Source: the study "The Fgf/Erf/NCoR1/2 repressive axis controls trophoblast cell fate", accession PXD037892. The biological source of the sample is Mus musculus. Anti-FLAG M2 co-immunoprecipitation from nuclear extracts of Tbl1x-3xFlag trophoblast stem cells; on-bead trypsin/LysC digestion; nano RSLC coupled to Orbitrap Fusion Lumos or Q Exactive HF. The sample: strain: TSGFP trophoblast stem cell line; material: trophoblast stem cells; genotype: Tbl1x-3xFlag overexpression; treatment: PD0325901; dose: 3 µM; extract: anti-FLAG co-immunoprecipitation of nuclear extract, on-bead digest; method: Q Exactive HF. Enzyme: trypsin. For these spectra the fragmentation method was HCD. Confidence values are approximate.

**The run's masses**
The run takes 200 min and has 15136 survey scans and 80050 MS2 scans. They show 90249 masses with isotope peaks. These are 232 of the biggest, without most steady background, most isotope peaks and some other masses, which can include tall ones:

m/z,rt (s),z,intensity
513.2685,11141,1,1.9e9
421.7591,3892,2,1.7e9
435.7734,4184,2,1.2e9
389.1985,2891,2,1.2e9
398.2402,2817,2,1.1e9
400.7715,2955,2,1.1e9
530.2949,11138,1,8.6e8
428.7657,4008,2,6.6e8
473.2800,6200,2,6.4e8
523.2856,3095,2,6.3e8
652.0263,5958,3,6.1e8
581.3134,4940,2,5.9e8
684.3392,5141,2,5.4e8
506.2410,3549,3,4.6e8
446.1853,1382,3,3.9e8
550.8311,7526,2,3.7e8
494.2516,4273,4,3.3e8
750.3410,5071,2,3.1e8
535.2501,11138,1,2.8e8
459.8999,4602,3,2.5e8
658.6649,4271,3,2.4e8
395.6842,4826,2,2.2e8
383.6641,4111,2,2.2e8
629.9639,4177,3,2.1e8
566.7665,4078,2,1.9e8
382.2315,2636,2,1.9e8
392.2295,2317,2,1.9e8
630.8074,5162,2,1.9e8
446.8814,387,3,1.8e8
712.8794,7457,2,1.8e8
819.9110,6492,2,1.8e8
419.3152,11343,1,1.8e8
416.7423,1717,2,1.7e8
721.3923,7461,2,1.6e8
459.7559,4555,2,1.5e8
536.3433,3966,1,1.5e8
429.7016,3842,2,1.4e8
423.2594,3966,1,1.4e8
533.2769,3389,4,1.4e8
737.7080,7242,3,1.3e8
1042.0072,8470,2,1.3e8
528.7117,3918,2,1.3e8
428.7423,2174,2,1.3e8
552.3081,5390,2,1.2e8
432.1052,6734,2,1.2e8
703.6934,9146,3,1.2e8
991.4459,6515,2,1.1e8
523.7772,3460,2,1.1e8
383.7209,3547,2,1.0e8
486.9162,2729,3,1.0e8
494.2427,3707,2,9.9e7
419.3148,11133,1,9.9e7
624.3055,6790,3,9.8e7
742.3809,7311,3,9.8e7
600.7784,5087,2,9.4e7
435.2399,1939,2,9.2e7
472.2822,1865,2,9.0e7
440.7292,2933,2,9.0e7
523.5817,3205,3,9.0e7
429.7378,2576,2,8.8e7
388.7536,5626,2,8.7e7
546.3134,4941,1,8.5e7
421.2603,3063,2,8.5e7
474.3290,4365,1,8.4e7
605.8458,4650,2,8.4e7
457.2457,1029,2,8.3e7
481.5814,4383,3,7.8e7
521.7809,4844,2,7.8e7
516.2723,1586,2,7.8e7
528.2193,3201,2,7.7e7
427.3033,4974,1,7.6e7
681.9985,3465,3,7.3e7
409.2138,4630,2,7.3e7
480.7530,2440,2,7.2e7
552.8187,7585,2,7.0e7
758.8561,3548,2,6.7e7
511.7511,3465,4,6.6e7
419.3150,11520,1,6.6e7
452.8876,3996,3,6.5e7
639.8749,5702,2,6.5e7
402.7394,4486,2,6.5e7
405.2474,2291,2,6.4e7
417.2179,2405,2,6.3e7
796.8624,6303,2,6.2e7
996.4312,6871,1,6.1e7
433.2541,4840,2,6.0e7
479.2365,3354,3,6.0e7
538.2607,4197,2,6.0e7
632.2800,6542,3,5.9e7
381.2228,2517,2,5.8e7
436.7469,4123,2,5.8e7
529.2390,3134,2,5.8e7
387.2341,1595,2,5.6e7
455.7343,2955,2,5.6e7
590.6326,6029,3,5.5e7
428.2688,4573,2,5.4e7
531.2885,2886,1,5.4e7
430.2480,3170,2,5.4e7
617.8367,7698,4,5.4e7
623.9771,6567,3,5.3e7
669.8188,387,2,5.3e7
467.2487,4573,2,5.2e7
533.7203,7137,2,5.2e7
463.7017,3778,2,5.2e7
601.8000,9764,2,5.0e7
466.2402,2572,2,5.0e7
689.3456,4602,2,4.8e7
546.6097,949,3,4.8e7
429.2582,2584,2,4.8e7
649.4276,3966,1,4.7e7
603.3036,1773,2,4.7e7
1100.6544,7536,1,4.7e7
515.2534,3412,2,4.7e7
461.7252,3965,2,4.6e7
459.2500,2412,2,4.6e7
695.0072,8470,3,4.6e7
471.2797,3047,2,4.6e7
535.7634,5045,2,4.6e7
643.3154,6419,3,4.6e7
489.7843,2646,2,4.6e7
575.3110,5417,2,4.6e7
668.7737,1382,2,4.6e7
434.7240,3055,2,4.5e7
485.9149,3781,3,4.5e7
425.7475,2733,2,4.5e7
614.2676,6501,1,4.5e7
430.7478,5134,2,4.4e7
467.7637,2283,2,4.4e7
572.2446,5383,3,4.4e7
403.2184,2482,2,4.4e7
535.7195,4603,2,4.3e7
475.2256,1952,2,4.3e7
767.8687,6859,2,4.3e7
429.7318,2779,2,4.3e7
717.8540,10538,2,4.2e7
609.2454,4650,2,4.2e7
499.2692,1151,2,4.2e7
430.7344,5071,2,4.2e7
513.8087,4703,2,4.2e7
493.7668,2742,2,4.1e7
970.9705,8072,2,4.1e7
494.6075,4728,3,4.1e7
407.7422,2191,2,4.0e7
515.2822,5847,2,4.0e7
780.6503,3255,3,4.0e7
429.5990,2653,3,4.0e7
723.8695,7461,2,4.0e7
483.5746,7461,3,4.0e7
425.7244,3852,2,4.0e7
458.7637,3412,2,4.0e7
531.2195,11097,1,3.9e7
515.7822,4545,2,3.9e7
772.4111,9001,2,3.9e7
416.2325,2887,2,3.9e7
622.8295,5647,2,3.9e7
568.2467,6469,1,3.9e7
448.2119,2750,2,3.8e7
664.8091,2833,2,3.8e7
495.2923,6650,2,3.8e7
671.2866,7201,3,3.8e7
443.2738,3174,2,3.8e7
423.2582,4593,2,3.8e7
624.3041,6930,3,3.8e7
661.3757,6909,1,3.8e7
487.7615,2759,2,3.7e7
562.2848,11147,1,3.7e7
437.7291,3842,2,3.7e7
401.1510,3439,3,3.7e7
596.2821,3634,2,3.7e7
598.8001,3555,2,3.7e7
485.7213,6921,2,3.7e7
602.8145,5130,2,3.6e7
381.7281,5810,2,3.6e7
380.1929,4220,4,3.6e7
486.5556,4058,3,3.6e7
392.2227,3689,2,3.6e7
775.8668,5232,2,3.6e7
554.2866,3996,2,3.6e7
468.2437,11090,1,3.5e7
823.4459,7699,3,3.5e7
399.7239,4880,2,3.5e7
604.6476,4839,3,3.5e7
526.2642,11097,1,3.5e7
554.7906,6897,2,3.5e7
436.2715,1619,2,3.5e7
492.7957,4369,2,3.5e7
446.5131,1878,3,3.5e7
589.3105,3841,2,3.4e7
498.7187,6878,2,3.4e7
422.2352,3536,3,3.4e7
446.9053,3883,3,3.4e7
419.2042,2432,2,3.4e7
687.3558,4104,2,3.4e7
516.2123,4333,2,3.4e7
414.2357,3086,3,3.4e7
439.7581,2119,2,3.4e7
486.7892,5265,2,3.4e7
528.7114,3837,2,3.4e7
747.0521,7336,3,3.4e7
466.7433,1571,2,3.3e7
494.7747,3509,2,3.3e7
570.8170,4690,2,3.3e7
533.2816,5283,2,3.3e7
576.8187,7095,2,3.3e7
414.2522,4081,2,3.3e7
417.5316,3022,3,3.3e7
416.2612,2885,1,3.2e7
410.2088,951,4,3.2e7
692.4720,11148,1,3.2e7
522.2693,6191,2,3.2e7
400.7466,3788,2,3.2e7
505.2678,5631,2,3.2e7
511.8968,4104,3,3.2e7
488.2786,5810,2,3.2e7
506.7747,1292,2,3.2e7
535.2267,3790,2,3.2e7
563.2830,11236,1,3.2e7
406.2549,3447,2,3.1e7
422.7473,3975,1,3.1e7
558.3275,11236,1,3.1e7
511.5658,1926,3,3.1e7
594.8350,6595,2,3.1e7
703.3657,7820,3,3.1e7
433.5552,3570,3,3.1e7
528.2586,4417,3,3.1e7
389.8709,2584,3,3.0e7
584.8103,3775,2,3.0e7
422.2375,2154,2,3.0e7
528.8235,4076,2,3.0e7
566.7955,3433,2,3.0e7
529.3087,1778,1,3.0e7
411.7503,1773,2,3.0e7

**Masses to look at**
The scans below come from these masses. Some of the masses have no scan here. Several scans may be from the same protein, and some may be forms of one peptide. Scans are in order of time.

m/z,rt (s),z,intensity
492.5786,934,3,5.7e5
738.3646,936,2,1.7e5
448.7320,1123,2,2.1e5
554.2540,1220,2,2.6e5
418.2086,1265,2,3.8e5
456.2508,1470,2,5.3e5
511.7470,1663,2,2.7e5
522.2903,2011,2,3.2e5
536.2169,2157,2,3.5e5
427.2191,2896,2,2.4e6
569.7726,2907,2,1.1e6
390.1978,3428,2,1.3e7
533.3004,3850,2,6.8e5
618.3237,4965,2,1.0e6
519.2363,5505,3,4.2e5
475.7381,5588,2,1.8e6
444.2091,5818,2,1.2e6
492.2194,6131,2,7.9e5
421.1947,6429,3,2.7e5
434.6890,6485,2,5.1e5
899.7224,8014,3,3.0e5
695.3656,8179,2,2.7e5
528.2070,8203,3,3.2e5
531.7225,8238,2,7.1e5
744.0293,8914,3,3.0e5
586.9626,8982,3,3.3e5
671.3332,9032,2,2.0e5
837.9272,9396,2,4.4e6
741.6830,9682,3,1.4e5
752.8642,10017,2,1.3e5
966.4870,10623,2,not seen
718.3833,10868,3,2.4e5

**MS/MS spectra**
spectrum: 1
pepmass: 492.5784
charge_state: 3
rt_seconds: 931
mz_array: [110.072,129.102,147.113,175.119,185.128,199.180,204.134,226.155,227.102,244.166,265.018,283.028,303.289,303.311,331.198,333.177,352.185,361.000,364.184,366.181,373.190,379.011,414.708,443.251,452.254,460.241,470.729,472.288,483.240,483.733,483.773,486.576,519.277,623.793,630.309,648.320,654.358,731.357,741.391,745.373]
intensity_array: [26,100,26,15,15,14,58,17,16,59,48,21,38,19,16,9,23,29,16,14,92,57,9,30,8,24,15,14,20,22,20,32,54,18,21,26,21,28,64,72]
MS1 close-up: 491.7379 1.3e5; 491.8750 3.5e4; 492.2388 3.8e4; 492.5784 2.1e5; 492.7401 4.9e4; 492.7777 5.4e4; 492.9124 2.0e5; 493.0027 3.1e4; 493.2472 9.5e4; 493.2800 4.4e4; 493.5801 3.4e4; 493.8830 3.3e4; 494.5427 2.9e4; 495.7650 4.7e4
Likeliest peptide: TKKDEEPESVEGK
Estimated probability: 99%
Protein: Zinc finger protein 609 (Znf609, Q8BZ47)
Fragment matches: 129.102: y1-H2O, 147.113: y1, 204.134: y2, 333.177: y3, 364.184: y7-H2O 2+, 366.181: b6 2+, 373.190: y7 2+, 414.708: b7 2+, 486.576: precursor-H2O 3+, 519.277: y5, 623.793: y11 2+, 630.309: y6-H2O, 648.320: y6, 731.357: b6, 745.373: y7

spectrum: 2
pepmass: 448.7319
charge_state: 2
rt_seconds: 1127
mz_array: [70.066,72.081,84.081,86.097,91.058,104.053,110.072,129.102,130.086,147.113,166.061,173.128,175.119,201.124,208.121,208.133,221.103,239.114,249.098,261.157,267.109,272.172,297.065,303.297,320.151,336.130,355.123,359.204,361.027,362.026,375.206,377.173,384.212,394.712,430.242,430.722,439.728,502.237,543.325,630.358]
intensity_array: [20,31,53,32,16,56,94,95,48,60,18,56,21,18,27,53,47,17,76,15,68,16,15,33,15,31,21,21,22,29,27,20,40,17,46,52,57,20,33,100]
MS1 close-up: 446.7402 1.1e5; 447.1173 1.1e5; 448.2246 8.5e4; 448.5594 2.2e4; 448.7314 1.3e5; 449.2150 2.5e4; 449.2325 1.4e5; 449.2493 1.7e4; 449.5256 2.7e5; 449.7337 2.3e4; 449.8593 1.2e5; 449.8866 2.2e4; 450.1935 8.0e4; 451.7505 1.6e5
Likeliest peptide: EHSLASPR
Estimated probability: 99%
Protein: Zinc finger protein 830 (Znf830, Q8R1N0)
Fragment matches: 70.066: immonium P, 86.097: immonium L/I, 110.072: immonium H, 173.128: internal SL-CO, 175.119: y1, 201.124: internal SL, 239.114: a2, 249.098: b2-H2O, 267.109: b2, 272.172: y2, 336.130: b3-H2O, 359.204: y3, 375.206: y7-H2O 2+, 384.212: y7 2+, 430.242: y4, 439.728: precursor-H2O 2+, 543.325: y5, 630.358: y6

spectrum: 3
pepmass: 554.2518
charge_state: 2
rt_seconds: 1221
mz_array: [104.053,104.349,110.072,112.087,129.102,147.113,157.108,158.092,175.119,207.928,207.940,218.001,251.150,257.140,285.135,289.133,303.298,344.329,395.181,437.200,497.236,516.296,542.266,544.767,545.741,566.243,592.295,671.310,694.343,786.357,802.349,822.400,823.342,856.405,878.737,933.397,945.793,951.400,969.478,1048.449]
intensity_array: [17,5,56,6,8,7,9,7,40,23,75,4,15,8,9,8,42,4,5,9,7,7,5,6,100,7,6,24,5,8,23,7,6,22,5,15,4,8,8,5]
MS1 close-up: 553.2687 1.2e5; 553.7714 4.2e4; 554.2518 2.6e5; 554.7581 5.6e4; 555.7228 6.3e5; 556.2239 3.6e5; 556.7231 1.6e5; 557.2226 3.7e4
Likeliest peptide: RQQEEMMR
Estimated probability: 90%
Protein: Non-POU domain-containing octamer-binding protein (Nono, Q99K48)
Fragment matches: 104.053: immonium M, 112.087: immonium R-NH3, 157.108: y1-H2O, 158.092: y1-NH3, 175.119: y1, 289.133: y2-NH3, 437.200: y3, 542.266: b4, 545.741: precursor-NH3 2+, 566.243: y4, 671.310: b5, 802.349: b6, 823.342: y6, 933.397: b7, 951.400: y7

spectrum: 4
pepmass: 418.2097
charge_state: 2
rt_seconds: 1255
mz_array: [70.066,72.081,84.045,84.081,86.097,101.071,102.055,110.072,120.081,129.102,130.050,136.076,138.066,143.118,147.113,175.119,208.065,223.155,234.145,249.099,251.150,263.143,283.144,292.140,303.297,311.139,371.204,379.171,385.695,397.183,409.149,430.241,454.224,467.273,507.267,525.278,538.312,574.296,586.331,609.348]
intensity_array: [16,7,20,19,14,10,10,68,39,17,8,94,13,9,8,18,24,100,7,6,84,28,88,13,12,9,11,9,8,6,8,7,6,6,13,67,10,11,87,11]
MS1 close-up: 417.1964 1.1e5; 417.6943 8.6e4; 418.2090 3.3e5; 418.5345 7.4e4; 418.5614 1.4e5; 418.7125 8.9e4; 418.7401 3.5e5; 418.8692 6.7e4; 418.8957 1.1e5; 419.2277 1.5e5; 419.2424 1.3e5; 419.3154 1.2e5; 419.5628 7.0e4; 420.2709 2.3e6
Likeliest peptide: YFPGHSK
Estimated probability: 90%
Protein: WD repeat-containing protein 82 (Wdr82, Q8BFQ4)
Fragment matches: 70.066: immonium P, 84.081: immonium K-NH3, 110.072: immonium H, 120.081: immonium F, 129.102: y1-H2O, 136.076: immonium Y, 147.113: y1, 234.145: y2, 263.143: y5 2+, 283.144: a2, 292.140: internal PGH, 311.139: b2, 371.204: y3, 379.171: internal PGHS, 507.267: y5-H2O, 525.278: y5

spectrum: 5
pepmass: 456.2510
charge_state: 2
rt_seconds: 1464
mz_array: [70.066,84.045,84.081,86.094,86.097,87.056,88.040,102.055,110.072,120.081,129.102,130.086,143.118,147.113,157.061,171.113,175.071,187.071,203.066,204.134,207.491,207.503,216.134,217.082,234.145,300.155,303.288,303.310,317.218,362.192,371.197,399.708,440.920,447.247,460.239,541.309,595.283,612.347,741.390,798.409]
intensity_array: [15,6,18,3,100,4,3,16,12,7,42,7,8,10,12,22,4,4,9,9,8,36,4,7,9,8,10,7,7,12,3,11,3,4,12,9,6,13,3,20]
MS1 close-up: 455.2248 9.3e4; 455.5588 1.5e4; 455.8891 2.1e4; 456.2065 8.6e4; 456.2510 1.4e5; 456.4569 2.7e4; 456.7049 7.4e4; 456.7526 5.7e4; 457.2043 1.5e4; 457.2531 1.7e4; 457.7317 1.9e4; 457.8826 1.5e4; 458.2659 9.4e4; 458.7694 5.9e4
Likeliest peptide: LGEASHLGK
Estimated probability: 99%
Protein: Zinc finger protein 609 (Znf609, Q8BZ47)
Fragment matches: 84.045: immonium E-H2O, 84.081: immonium K-NH3, 86.097: immonium L/I, 102.055: immonium E, 110.072: immonium H, 129.102: y1-H2O, 130.086: y1-NH3, 143.118: a2, 147.113: y1, 171.113: b2, 187.071: internal GE, 204.134: y2, 300.155: b3, 317.218: y3, 362.192: y7-H2O 2+, 371.197: b4, 399.708: y8 2+, 447.247: precursor-H2O 2+, 541.309: y5, 595.283: b6, 612.347: y6, 741.390: y7, 798.409: y8

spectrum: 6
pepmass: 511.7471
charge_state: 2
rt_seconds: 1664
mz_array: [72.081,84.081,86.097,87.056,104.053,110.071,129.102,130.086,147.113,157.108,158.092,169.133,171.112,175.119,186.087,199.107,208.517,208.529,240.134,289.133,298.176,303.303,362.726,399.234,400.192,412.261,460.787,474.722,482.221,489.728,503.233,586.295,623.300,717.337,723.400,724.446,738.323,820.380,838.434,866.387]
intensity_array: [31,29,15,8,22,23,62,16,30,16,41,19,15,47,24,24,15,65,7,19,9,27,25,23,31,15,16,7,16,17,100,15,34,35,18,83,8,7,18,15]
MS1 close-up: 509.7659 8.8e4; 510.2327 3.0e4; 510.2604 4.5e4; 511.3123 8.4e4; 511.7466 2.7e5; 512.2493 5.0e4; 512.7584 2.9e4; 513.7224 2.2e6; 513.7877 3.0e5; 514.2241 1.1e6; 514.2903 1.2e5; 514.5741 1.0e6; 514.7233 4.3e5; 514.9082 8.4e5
Likeliest peptide: RQDSVMMR
Estimated probability: 99%
Protein: Ubiquitin carboxyl-terminal hydrolase 36 (Usp36, B1AQJ2)
Fragment matches: 72.081: immonium V, 104.053: immonium M, 157.108: y1-H2O, 158.092: y1-NH3, 175.119: y1, 289.133: y2-NH3, 400.192: b3, 503.233: precursor-NH3 2+, 586.295: b5, 623.300: y5, 717.337: b6, 738.323: y6, 866.387: y7

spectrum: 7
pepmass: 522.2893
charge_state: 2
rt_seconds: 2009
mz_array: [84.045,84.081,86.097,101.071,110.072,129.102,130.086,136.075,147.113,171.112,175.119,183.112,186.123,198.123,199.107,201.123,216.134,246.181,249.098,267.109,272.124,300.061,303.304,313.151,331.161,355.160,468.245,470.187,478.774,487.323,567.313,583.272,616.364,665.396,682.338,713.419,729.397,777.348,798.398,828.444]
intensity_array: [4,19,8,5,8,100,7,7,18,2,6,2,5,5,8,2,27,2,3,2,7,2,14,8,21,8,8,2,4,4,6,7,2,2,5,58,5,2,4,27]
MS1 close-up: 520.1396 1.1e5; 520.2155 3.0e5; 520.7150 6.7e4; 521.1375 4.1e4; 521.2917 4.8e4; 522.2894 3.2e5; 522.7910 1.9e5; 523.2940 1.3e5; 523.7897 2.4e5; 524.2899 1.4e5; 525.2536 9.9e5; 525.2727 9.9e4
Likeliest peptide: SKDPEQLVK
Estimated probability: 99%
Protein: Zinc finger protein 609 (Znf609, Q8BZ47)
Fragment matches: 84.045: immonium E-H2O, 84.081: immonium K-NH3, 86.097: immonium L/I, 101.071: immonium Q, 129.102: y1-H2O, 130.086: y1-NH3, 147.113: y1, 198.123: b2-H2O, 199.107: b2-NH3, 216.134: b2, 246.181: y2, 313.151: b3-H2O, 331.161: b3, 355.160: internal PEQ, 468.245: internal PEQL, 470.187: internal DPEQ, 478.774: y8 2+, 487.323: y4, 567.313: internal PEQLV, 616.364: y5, 713.419: y6, 798.398: b7, 828.444: y7

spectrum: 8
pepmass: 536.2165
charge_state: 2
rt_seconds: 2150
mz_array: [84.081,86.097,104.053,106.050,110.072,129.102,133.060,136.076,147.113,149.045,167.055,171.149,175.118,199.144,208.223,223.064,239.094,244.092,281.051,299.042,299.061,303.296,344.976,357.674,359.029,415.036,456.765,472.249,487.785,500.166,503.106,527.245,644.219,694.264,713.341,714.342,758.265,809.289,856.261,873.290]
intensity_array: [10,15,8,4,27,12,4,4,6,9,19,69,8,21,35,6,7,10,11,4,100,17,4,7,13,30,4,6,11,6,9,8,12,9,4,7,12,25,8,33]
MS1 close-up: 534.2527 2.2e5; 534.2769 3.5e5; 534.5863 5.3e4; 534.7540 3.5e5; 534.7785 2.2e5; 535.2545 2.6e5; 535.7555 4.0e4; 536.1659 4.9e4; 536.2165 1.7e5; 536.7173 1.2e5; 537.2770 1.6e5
Likeliest peptide: VVDNGSGM[+15.9949]C[+45.9877]K
Estimated probability: 99%
Protein: Actin, cytoplasmic 1 (Actb, P60710) (or a close relative)
Fragment matches: 84.081: immonium K-NH3, 104.053: immonium M, 129.102: y1-H2O, 147.113: y1, 171.149: a2, 199.144: b2, 500.166: y4, 644.219: y6, 694.264: y7-CH4SO, 758.265: y7, 809.289: y8-CH4SO, 856.261: y8-NH3, 873.290: y8

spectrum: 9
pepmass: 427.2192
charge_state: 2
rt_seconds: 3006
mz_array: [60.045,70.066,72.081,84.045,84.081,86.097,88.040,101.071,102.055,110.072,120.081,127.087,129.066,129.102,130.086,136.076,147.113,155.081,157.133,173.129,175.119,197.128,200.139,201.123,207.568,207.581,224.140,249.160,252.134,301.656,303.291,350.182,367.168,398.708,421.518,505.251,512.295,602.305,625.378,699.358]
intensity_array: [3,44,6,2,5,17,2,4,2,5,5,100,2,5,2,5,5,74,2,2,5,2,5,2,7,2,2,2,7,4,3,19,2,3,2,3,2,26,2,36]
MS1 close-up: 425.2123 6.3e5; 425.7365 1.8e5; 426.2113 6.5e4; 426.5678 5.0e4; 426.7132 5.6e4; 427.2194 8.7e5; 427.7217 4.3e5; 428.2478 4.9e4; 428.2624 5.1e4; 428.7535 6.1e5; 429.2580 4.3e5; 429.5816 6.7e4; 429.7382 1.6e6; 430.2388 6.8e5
Likeliest peptide: GPPPSWGR
Estimated probability: 98%
Protein: Serine/arginine-rich splicing factor 3 (Srsf3, P84104)
Fragment matches: 60.045: immonium S, 70.066: immonium P, 127.087: a2, 155.081: b2, 175.119: y1, 224.140: a3, 252.134: b3, 301.656: y5 2+, 350.182: y6 2+, 398.708: y7 2+, 505.251: y4, 602.305: y5, 699.358: y6

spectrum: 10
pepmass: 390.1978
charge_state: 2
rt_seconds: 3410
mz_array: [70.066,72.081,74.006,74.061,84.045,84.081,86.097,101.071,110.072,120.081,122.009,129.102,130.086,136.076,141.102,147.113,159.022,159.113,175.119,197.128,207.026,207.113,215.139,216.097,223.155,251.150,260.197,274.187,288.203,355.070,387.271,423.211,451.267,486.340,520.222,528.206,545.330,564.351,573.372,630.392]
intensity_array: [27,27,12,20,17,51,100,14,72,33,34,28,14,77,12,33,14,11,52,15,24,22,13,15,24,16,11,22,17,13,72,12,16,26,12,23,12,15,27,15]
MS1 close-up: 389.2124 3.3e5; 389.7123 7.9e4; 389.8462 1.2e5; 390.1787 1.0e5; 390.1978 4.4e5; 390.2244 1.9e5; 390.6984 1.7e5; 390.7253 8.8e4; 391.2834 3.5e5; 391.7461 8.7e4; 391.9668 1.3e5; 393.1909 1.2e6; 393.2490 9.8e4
Likeliest peptide: C[+45.9877]GSVLVR
Estimated probability: 99%
Protein: Small ribosomal subunit protein uS5 (Rps2, P25444)
Fragment matches: 72.081: immonium V, 86.097: immonium L/I, 122.009: a1, 175.119: y1, 207.026: b2, 274.187: y2, 387.271: y3, 486.340: y4, 573.372: y5, 630.392: y6

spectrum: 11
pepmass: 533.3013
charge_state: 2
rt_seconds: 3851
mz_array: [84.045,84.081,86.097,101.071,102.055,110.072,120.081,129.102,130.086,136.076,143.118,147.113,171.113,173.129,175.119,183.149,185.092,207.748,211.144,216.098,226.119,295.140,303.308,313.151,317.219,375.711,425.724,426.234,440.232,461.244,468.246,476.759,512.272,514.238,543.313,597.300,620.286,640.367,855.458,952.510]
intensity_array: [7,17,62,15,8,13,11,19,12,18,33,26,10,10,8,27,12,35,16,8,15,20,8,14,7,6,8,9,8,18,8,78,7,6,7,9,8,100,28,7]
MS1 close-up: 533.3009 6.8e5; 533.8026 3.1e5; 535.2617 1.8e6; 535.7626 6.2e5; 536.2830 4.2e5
Likeliest peptide: LPSQPPEGLK
Estimated probability: 99%
Protein: Zinc finger protein 609 (Znf609, Q8BZ47)
Fragment matches: 84.045: immonium E-H2O, 84.081: immonium K-NH3, 86.097: immonium L/I, 101.071: immonium Q, 102.055: immonium E, 129.102: y1-H2O, 130.086: y1-NH3, 143.118: internal GL-CO, 147.113: y1, 171.113: internal GL, 183.149: a2, 185.092: internal PS, 211.144: b2, 216.098: internal SQ, 226.119: internal QP, 295.140: internal PSQ-H2O, 313.151: internal PSQ, 317.219: y3, 375.711: y7-H2O 2+, 426.234: b4, 468.246: y9-NH3 2+, 476.759: y9 2+, 543.313: y5, 640.367: y6, 855.458: y8, 952.510: y9

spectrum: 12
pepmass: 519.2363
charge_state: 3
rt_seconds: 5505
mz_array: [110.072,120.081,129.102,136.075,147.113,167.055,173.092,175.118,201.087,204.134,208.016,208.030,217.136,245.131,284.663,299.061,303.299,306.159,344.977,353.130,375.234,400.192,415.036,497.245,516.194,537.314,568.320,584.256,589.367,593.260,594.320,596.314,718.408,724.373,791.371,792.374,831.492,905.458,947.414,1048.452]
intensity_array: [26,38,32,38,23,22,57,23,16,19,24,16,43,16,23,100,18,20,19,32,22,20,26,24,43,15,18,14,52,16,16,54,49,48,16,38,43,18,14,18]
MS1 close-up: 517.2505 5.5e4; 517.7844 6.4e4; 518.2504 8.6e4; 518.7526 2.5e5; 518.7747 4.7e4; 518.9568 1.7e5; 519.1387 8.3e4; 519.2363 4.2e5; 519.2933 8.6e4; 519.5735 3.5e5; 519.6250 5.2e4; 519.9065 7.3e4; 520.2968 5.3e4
Likeliest peptide: AEGIHTGQFVYC[+45.9877]GK
Estimated probability: 99%
Protein: Large ribosomal subunit protein uL2 (Rpl8, P62918)
Fragment matches: 110.072: immonium H, 120.081: immonium F, 129.102: y1-H2O, 136.075: immonium Y, 147.113: y1, 173.092: a2, 201.087: b2, 204.134: y2, 353.130: y3, 516.194: y4, 584.256: y10-H2O 2+, 593.260: y10 2+, 947.414: y8, 1048.452: y9

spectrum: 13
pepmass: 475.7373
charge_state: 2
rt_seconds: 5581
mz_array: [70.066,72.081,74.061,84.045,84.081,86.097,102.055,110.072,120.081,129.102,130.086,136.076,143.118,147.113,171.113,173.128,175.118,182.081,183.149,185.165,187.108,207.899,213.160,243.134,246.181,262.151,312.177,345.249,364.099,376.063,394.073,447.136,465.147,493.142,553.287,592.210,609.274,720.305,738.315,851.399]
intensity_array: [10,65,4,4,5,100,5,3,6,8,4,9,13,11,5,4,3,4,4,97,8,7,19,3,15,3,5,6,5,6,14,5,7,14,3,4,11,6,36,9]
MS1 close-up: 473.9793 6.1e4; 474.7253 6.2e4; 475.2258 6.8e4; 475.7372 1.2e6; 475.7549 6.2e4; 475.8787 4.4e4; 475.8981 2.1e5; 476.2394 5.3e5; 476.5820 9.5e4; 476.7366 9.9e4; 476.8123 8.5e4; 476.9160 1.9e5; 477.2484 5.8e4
Likeliest peptide: VIEC[+45.9877]DVVK
Estimated probability: 99%
Protein: RNA-binding protein 14 (Rbm14, Q8C2Q3)
Fragment matches: 72.081: immonium V, 84.045: immonium E-H2O, 84.081: immonium K-NH3, 86.097: immonium L/I, 102.055: immonium E, 129.102: y1-H2O, 130.086: y1-NH3, 147.113: y1, 185.165: a2, 213.160: b2, 243.134: internal IE, 246.181: y2, 345.249: y3, 364.099: internal C[+45.9877]DV, 376.063: internal EC[+45.9877]D-H2O, 394.073: internal EC[+45.9877]D, 493.142: internal EC[+45.9877]DV, 609.274: y5, 720.305: y6-H2O, 738.315: y6, 851.399: y7

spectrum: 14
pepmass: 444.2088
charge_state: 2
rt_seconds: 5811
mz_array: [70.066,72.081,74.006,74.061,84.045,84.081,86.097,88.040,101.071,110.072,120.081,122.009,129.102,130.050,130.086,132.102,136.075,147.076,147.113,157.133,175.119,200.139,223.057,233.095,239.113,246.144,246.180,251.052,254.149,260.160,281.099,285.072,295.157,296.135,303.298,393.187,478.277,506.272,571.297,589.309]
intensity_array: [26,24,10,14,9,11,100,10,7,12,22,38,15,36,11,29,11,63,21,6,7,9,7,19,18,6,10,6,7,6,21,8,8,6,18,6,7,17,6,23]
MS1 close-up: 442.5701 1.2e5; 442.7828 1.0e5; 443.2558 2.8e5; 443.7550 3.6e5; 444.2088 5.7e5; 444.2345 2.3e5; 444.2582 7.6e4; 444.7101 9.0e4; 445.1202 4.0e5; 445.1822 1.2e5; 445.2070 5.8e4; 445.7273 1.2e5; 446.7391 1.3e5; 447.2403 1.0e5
Likeliest peptide: HTGPITC[+45.9877]L
Estimated probability: 99%
Protein: WD repeat-containing protein 82 (Wdr82, Q8BFQ4)
Fragment matches: 70.066: immonium P, 74.061: immonium T, 86.097: immonium L/I, 110.072: immonium H, 132.102: y1, 239.113: b2, 281.099: y2, 295.157: b6-H2O 2+, 296.135: b3, 393.187: b4, 478.277: a5, 506.272: b5, 589.309: b6-H2O

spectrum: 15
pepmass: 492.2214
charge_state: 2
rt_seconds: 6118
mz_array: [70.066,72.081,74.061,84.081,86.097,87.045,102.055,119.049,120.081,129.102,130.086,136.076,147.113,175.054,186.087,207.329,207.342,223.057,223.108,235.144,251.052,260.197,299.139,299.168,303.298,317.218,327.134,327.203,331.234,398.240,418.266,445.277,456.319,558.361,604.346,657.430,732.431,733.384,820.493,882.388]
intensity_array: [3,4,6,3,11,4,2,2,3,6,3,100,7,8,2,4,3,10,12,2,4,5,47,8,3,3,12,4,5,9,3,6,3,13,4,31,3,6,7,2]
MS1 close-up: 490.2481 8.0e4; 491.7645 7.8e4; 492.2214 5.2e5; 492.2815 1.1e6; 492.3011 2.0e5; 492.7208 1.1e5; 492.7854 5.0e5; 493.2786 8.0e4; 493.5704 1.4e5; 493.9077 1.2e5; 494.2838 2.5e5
Likeliest peptide: TC[+45.9877]EWTGLK
Estimated probability: 99%
Protein: WD repeat-containing protein 82 (Wdr82, Q8BFQ4)
Fragment matches: 74.061: a1, 84.081: immonium K-NH3, 86.097: immonium L/I, 102.055: immonium E, 129.102: y1-H2O, 130.086: y1-NH3, 147.113: y1, 223.057: a2, 251.052: b2, 260.197: y2, 317.218: y3, 418.266: y4, 604.346: y5, 733.384: y6, 882.388: y7
Probably co-isolated: YYVLNALK [z=2] - 327.134: b2, 331.234: y3, 445.277: y4, 558.361: y5, 657.430: y6, 820.493: y7

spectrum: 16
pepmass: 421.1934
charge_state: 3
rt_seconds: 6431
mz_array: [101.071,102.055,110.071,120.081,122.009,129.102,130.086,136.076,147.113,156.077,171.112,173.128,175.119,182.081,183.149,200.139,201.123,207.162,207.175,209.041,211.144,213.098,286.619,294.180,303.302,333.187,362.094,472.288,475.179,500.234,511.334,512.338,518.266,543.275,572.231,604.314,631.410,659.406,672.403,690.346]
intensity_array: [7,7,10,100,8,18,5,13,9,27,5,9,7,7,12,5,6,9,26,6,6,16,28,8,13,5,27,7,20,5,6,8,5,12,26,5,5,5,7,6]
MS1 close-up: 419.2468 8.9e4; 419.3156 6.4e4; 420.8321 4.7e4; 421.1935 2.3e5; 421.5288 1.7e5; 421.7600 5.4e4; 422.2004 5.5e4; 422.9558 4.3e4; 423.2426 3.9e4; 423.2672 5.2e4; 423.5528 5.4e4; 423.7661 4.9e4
Likeliest peptide: AKVDEFPLC[+45.9877]GH
Estimated probability: 99%
Protein: Large ribosomal subunit protein uL16 (Rpl10, Q6ZWV3) (or a close relative)
Fragment matches: 102.055: immonium E, 110.071: immonium H, 120.081: immonium F, 156.077: y1, 183.149: internal PL-CO, 200.139: b2, 211.144: internal PL, 213.098: y2, 286.619: y5 2+, 362.094: y3, 475.179: y4, 543.275: b5, 572.231: y5, 690.346: b6

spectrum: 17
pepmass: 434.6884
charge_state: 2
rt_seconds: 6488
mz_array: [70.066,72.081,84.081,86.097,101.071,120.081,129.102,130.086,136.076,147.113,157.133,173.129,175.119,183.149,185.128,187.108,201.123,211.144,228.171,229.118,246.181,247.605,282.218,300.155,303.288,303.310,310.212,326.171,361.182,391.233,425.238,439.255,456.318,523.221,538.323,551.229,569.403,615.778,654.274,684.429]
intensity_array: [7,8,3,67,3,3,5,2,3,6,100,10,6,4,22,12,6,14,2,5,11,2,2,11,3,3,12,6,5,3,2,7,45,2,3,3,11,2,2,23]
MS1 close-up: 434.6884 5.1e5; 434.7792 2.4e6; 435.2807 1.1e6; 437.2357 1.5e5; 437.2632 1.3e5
Likeliest peptide: DVNC[+45.9877]PFK
Estimated probability: 90%
Protein: RNA transcription, translation and transport factor protein (RTRAF, Q9CQE8)
Fragment matches: 70.066: immonium P, 72.081: immonium V, 84.081: immonium K-NH3, 120.081: immonium F, 129.102: y1-H2O, 130.086: y1-NH3, 147.113: y1, 187.108: a2, 391.233: y3, 654.274: y5
Probably co-isolated: ALDIPLVK [z=2] - 185.128: b2, 246.181: y2, 300.155: b3, 456.318: y4, 569.403: y5, 684.429: y6

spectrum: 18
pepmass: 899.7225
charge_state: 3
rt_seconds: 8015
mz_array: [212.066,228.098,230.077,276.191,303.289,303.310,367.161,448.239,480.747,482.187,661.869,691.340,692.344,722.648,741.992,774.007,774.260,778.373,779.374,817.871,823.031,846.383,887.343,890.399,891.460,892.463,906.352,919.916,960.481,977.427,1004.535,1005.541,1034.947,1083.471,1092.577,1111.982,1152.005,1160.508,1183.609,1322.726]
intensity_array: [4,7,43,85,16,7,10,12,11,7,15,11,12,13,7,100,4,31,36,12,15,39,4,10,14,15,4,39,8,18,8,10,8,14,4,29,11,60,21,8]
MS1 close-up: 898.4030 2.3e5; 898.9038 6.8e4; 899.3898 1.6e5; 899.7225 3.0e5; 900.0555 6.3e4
Likeliest peptide: no reliable match

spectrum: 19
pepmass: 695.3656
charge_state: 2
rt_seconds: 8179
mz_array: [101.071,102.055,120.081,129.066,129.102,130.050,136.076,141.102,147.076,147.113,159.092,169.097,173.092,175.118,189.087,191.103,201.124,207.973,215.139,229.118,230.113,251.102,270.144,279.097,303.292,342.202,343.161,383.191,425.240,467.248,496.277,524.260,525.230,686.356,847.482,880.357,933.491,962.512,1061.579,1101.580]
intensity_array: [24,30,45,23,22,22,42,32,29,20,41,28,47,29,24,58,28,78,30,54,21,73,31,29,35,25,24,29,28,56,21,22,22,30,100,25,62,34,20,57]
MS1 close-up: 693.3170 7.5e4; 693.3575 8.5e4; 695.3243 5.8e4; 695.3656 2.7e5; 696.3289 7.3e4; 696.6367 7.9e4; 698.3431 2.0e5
Likeliest peptide: QAEVDPILWYR
Estimated probability: 85%
Competing matches: none of these, probability 15%
Protein: Zinc finger protein 609 (Znf609, Q8BZ47)
Fragment matches: 101.071: a1, 102.055: immonium E, 136.076: immonium Y, 159.092: immonium W, 175.118: y1, 425.240: internal VDPI, 524.260: y3, 525.230: b5-H2O, 686.356: precursor-H2O 2+, 847.482: y6, 962.512: y7, 1061.579: y8

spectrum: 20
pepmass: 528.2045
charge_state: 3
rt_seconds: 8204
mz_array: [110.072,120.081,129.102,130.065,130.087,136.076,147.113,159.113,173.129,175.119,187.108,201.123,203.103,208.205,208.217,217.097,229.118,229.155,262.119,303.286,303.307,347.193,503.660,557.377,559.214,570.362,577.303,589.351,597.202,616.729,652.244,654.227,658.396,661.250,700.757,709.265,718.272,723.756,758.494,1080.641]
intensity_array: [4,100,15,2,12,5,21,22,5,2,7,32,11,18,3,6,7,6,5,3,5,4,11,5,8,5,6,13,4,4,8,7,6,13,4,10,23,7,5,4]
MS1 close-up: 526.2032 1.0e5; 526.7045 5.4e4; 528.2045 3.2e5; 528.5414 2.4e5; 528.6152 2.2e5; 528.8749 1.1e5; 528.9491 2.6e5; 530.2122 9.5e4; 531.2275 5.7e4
Likeliest peptide: FNADEFEDMVAEK, carrying a calcium ion in place of two protons (+37.947 Da) at an undetermined site
Estimated probability: 40%
Competing matches: none of these, probability 60%
Protein: Large ribosomal subunit protein uL16 (Rpl10, Q6ZWV3), if the peptide is right
Fragment matches: 120.081: immonium F, 129.102: y1-H2O, 130.087: y1-NH3, 147.113: y1, 262.119: b2, 347.193: y3, 559.214: b5-H2O, 577.303: y5, 616.729: y10-H2O 2+, 652.244: y11-H2O 2+, 661.250: y11 2+, 709.265: y12-H2O 2+, 718.272: y12 2+

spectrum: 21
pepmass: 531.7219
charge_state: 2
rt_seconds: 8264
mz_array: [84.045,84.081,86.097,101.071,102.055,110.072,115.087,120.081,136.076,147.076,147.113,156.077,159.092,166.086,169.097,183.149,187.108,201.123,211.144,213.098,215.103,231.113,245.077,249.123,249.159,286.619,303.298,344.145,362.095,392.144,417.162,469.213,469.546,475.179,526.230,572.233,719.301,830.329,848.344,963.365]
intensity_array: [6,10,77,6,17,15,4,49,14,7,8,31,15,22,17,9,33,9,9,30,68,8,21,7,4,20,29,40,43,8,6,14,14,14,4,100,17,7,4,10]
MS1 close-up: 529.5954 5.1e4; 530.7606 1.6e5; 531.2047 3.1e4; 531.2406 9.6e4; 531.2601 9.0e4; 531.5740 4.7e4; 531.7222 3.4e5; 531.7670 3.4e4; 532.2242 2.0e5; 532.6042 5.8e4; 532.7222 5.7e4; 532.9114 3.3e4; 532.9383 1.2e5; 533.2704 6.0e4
Against scan 16, the neutral mass is about 199.13 Da lighter. The peaks in common include scan 16's y1, y2, y3, y4, y5 and y5 2+. Moved by the same mass: that scan's b5 to 344.145 (b3 here).
Likeliest peptide: VDEFPLC[+45.9877]GH
Estimated probability: 99%
Protein: Large ribosomal subunit protein uL16 (Rpl10, Q6ZWV3) (or a close relative)
Fragment matches: 84.045: immonium E-H2O, 86.097: immonium L/I, 102.055: immonium E, 110.072: immonium H, 120.081: immonium F, 156.077: y1, 183.149: internal PL-CO, 187.108: a2, 211.144: internal PL, 213.098: y2, 215.103: b2, 245.077: internal DE, 286.619: y5 2+, 344.145: b3, 362.095: y3, 392.144: internal DEF, 417.162: internal PLC[+45.9877]G, 475.179: y4, 572.233: y5, 719.301: y6, 830.329: y7-H2O, 848.344: y7, 963.365: y8

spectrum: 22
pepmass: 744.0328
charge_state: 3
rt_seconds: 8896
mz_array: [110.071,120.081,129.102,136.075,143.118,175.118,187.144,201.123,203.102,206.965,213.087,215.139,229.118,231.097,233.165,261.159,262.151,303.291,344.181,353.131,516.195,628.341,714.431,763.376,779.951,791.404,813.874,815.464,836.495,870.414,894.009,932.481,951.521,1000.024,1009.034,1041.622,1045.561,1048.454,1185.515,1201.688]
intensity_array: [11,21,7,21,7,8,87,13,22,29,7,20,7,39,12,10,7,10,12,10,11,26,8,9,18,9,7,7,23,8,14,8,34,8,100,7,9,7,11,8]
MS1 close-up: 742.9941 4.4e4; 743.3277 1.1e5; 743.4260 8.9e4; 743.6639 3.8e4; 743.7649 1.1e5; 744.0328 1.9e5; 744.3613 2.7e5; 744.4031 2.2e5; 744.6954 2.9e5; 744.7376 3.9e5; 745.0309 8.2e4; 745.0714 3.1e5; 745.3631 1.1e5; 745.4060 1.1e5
Against scan 12, this peptide measures about 674.39 Da heavier. The peaks in common include scan 12's y3, y4 and y9.
Likeliest peptide: TELFIAAEGIHTGQFVYC[+45.9877]GK
Estimated probability: 90%
Protein: Large ribosomal subunit protein uL2 (Rpl8, P62918)
Fragment matches: 110.071: immonium H, 120.081: immonium F, 129.102: y1-H2O, 136.075: immonium Y, 203.102: a2, 213.087: b2-H2O, 231.097: b2, 344.181: b3, 353.131: y3, 516.195: y4, 813.874: y15 2+, 870.414: y16 2+, 1045.561: b10, 1048.454: y9, 1185.515: y10

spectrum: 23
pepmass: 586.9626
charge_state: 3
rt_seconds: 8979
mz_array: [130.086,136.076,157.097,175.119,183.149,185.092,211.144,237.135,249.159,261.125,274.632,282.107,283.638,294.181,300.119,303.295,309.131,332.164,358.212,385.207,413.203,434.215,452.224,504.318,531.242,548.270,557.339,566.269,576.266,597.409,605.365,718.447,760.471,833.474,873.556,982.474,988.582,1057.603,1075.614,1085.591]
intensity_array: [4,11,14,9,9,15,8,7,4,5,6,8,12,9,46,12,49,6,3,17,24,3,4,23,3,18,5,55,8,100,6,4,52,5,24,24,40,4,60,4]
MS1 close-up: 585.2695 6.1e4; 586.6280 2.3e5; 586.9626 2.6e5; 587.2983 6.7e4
Likeliest peptide: HVNTNPLC[+45.9877]DLTPIFK with an M+1 precursor
Estimated probability: 99%
Protein: Nuclear pore complex protein Nup50 (Nup50, Q9JIH2)
Fragment matches: 130.086: y1-NH3, 237.135: b2, 274.632: b5-H2O 2+, 283.638: b5 2+, 294.181: y2, 332.164: b6 2+, 358.212: internal PIF, 434.215: b4-H2O, 452.224: b4, 504.318: y4, 566.269: b5, 605.365: y5, 718.447: y6, 833.474: y7, 982.474: y8

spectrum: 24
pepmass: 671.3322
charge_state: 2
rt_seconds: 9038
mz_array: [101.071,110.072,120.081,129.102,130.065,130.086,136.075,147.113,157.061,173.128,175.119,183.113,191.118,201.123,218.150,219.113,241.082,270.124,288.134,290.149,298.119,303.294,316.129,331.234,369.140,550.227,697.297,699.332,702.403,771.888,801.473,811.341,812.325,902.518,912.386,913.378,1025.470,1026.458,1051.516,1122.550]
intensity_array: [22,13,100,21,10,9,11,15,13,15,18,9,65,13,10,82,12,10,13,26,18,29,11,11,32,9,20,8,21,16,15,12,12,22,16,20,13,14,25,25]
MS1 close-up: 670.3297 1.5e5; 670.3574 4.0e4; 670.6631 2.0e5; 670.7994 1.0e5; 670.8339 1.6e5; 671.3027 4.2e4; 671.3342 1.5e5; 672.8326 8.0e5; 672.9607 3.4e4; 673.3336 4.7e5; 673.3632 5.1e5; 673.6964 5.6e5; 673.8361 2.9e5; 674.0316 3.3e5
Likeliest peptide: FAAC[+45.9877]TVEEILAK with an M+1 precursor
Estimated probability: 90%
Protein: 182 kDa tankyrase-1-binding protein (Tnks1bp1, P58871)
Fragment matches: 120.081: immonium F, 129.102: y1-H2O, 130.086: y1-NH3, 147.113: y1, 191.118: a2, 201.123: y2-NH3, 218.150: y2, 219.113: b2, 290.149: b3, 331.234: y3, 702.403: y6, 801.473: y7, 902.518: y8, 1051.516: y9, 1122.550: y10

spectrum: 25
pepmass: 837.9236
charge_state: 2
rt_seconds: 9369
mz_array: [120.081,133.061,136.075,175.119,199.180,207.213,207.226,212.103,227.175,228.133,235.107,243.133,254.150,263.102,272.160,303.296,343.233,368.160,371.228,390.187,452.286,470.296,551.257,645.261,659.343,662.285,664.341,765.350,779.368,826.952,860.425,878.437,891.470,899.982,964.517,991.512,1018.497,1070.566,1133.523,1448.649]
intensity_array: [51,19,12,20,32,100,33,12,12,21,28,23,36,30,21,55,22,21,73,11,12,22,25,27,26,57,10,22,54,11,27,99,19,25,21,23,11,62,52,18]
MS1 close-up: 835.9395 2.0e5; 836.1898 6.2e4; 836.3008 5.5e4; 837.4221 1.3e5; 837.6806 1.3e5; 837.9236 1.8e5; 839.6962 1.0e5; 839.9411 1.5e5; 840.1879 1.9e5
Likeliest peptide: LLDTVDDMLANDIAR
Estimated probability: 90%
Protein: EH domain-containing protein 1 (Ehd1, Q9WVK4)
Fragment matches: 175.119: y1, 199.180: a2, 227.175: b2, 659.343: y6, 1018.497: y9, 1133.523: y10

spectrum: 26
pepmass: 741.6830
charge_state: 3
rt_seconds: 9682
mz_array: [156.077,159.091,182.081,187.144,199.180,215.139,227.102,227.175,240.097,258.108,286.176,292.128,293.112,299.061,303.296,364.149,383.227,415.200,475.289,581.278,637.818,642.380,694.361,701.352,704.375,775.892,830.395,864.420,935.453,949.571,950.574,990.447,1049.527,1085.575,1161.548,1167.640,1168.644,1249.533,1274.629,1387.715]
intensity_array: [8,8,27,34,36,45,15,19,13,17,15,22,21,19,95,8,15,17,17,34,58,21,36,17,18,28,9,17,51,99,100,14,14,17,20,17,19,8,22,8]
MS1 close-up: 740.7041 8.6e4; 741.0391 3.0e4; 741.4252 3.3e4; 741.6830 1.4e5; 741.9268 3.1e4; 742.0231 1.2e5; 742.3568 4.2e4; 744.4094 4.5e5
Likeliest peptide: not identified

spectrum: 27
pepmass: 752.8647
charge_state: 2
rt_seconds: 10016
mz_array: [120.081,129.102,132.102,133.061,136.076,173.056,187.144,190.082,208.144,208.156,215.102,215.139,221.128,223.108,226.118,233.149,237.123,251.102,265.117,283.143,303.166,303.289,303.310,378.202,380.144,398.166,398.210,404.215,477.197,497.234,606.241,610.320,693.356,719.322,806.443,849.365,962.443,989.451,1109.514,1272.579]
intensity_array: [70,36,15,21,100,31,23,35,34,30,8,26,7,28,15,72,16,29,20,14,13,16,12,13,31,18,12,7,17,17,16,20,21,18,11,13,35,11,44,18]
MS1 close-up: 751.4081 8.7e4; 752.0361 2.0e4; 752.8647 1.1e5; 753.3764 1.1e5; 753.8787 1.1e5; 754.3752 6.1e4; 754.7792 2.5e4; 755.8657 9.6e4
Likeliest peptide: DKPTYDEIFYTL
Estimated probability: 90%
Protein: EH domain-containing protein 1 (Ehd1, Q9WVK4)
Fragment matches: 120.081: immonium F, 132.102: y1, 136.076: immonium Y, 215.139: y2-H2O, 226.118: b2-H2O, 233.149: y2, 237.123: internal TY-CO, 265.117: internal TY, 378.202: y3-H2O, 380.144: internal TYD, 477.197: internal PTYD, 606.241: internal PTYDE, 719.322: internal PTYDEI, 849.365: b7, 962.443: b8, 1109.514: b9, 1272.579: b10

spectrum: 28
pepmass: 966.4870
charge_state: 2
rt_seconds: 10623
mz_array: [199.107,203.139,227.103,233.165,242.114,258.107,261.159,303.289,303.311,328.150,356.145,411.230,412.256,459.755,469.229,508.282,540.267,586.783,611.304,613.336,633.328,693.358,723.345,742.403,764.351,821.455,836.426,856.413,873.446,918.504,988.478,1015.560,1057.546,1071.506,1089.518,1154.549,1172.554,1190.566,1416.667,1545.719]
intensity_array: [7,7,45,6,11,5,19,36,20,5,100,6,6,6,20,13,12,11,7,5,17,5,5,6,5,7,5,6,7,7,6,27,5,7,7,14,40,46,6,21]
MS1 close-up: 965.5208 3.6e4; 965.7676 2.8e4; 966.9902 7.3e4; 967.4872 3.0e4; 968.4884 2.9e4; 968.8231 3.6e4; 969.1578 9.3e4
Likeliest peptide: IFVGNVDGADTTPEELAAL
Estimated probability: 90%
Protein: RNA-binding protein 14 (Rbm14, Q8C2Q3)
Fragment matches: 203.139: y2, 233.165: a2, 261.159: b2, 328.150: internal TPE, 356.145: internal PEE, 469.229: internal PEEL, 540.267: internal PEELA, 611.304: internal PEELAA, 613.336: b6-NH3, 742.403: y7, 856.413: b9-NH3, 873.446: b9, 988.478: b10, 1071.506: b11-H2O, 1089.518: b11, 1172.554: b12-H2O, 1190.566: b12, 1416.667: b14, 1545.719: b15

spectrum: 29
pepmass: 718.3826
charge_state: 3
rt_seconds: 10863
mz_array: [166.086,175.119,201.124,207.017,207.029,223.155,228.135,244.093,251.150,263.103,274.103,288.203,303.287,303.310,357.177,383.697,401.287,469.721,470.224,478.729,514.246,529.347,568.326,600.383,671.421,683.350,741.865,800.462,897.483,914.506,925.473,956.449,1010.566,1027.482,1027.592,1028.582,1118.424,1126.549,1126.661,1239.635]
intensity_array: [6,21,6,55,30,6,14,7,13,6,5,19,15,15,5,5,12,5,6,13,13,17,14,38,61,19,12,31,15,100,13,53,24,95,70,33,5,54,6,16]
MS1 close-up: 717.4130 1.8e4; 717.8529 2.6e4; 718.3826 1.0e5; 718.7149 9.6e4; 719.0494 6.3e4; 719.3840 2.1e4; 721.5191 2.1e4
Likeliest peptide: HILGFDTGDAVLNEAAQILR
Estimated probability: 99%
Protein: RNA transcription, translation and transport factor protein (RTRAF, Q9CQE8)
Fragment matches: 175.119: y1, 223.155: a2, 228.135: internal LN, 244.093: internal NE, 251.150: b2, 263.103: internal FD, 274.103: internal DTG, 288.203: y2, 357.177: internal LNE, 383.697: b7-H2O 2+, 401.287: y3, 469.721: b9-H2O 2+, 478.729: b9 2+, 514.246: b10 2+, 529.347: y4, 568.326: b5, 600.383: y5, 671.421: y6, 683.350: b6, 741.865: b14 2+, 800.462: y7, 897.483: y8-NH3, 914.506: y8, 956.449: b9, 1010.566: y9-NH3, 1027.482: b10, 1027.592: y9, 1126.549: b11, 1126.661: y10, 1239.635: b12

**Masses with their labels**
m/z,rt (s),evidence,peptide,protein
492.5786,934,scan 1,TKKDEEPESVEGK,Znf609
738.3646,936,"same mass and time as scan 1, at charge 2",TKKDEEPESVEGK,Znf609
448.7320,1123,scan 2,EHSLASPR,Znf830
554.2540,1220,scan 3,RQQEEMMR,Nono
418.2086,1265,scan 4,YFPGHSK,Wdr82
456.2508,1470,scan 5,LGEASHLGK,Znf609
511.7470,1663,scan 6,RQDSVMMR,Usp36
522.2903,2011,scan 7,SKDPEQLVK,Znf609
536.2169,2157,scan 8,VVDNGSGM[+15.9949]C[+45.9877]K,Actb (or a close relative)
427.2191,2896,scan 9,GPPPSWGR,Srsf3
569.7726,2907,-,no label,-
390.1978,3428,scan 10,C[+45.9877]GSVLVR,Rps2
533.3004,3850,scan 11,LPSQPPEGLK,Znf609
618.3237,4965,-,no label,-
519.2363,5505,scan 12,AEGIHTGQFVYC[+45.9877]GK,Rpl8
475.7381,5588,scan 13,VIEC[+45.9877]DVVK,Rbm14
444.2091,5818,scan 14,HTGPITC[+45.9877]L,Wdr82
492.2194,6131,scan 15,TC[+45.9877]EWTGLK,Wdr82
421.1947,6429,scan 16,AKVDEFPLC[+45.9877]GH,Rpl10 (or a close relative)
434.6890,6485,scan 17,DVNC[+45.9877]PFK,RTRAF
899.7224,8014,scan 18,no label,-
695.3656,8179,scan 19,QAEVDPILWYR,Znf609
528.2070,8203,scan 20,FNADEFEDMVAEK + a calcium ion in place of two protons (+37.947 Da) (site open) (only a guess),"Rpl10, if the peptide is right"
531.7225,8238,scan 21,VDEFPLC[+45.9877]GH,Rpl10 (or a close relative)
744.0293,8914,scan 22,TELFIAAEGIHTGQFVYC[+45.9877]GK,Rpl8
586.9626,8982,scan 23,HVNTNPLC[+45.9877]DLTPIFK with an M+1 precursor,Nup50
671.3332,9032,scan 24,FAAC[+45.9877]TVEEILAK with an M+1 precursor,Tnks1bp1
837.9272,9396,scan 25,LLDTVDDMLANDIAR,Ehd1
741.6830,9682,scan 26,no label,-
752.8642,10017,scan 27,DKPTYDEIFYTL,Ehd1
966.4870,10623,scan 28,IFVGNVDGADTTPEELAAL,Rbm14
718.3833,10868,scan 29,HILGFDTGDAVLNEAAQILR,RTRAF

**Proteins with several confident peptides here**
- Scans 1, 5, 7, 11 and 19: 5 peptides of Zinc finger protein 609 (Znf609, Q8BZ47). These scans cover residues 863-871, 925-937, 1091-1100, 1103-1111 and 1125-1135 of its 1413 residues.
- Scans 4, 14 and 15: 3 peptides of WD repeat-containing protein 82 (Wdr82, Q8BFQ4). These scans cover residues 102-108, 194-201 and 281-288 of its 313 residues.
- Scans 12 and 22: 2 peptides of Large ribosomal subunit protein uL2 (Rpl8, P62918). These scans cover residues 73-92 of its 257 residues.
- Scans 13 and 28: 2 peptides of RNA-binding protein 14 (Rbm14, Q8C2Q3). These scans cover residues 3-21 and 105-112 of its 669 residues.
- Scans 16 and 21: 2 peptides of Large ribosomal subunit protein uL16 (Rpl10, Q6ZWV3). These scans cover residues 41-51 of its 214 residues. Each could also come from a close relative. Scan 20 may belong here too.
- Scans 17 and 29: 2 peptides of RNA transcription, translation and transport factor protein (RTRAF, Q9CQE8). These scans cover residues 66-72 and 186-205 of its 244 residues.
- Scans 25 and 27: 2 peptides of EH domain-containing protein 1 (Ehd1, Q9WVK4). These scans cover residues 378-392 and 444-455 of its 534 residues.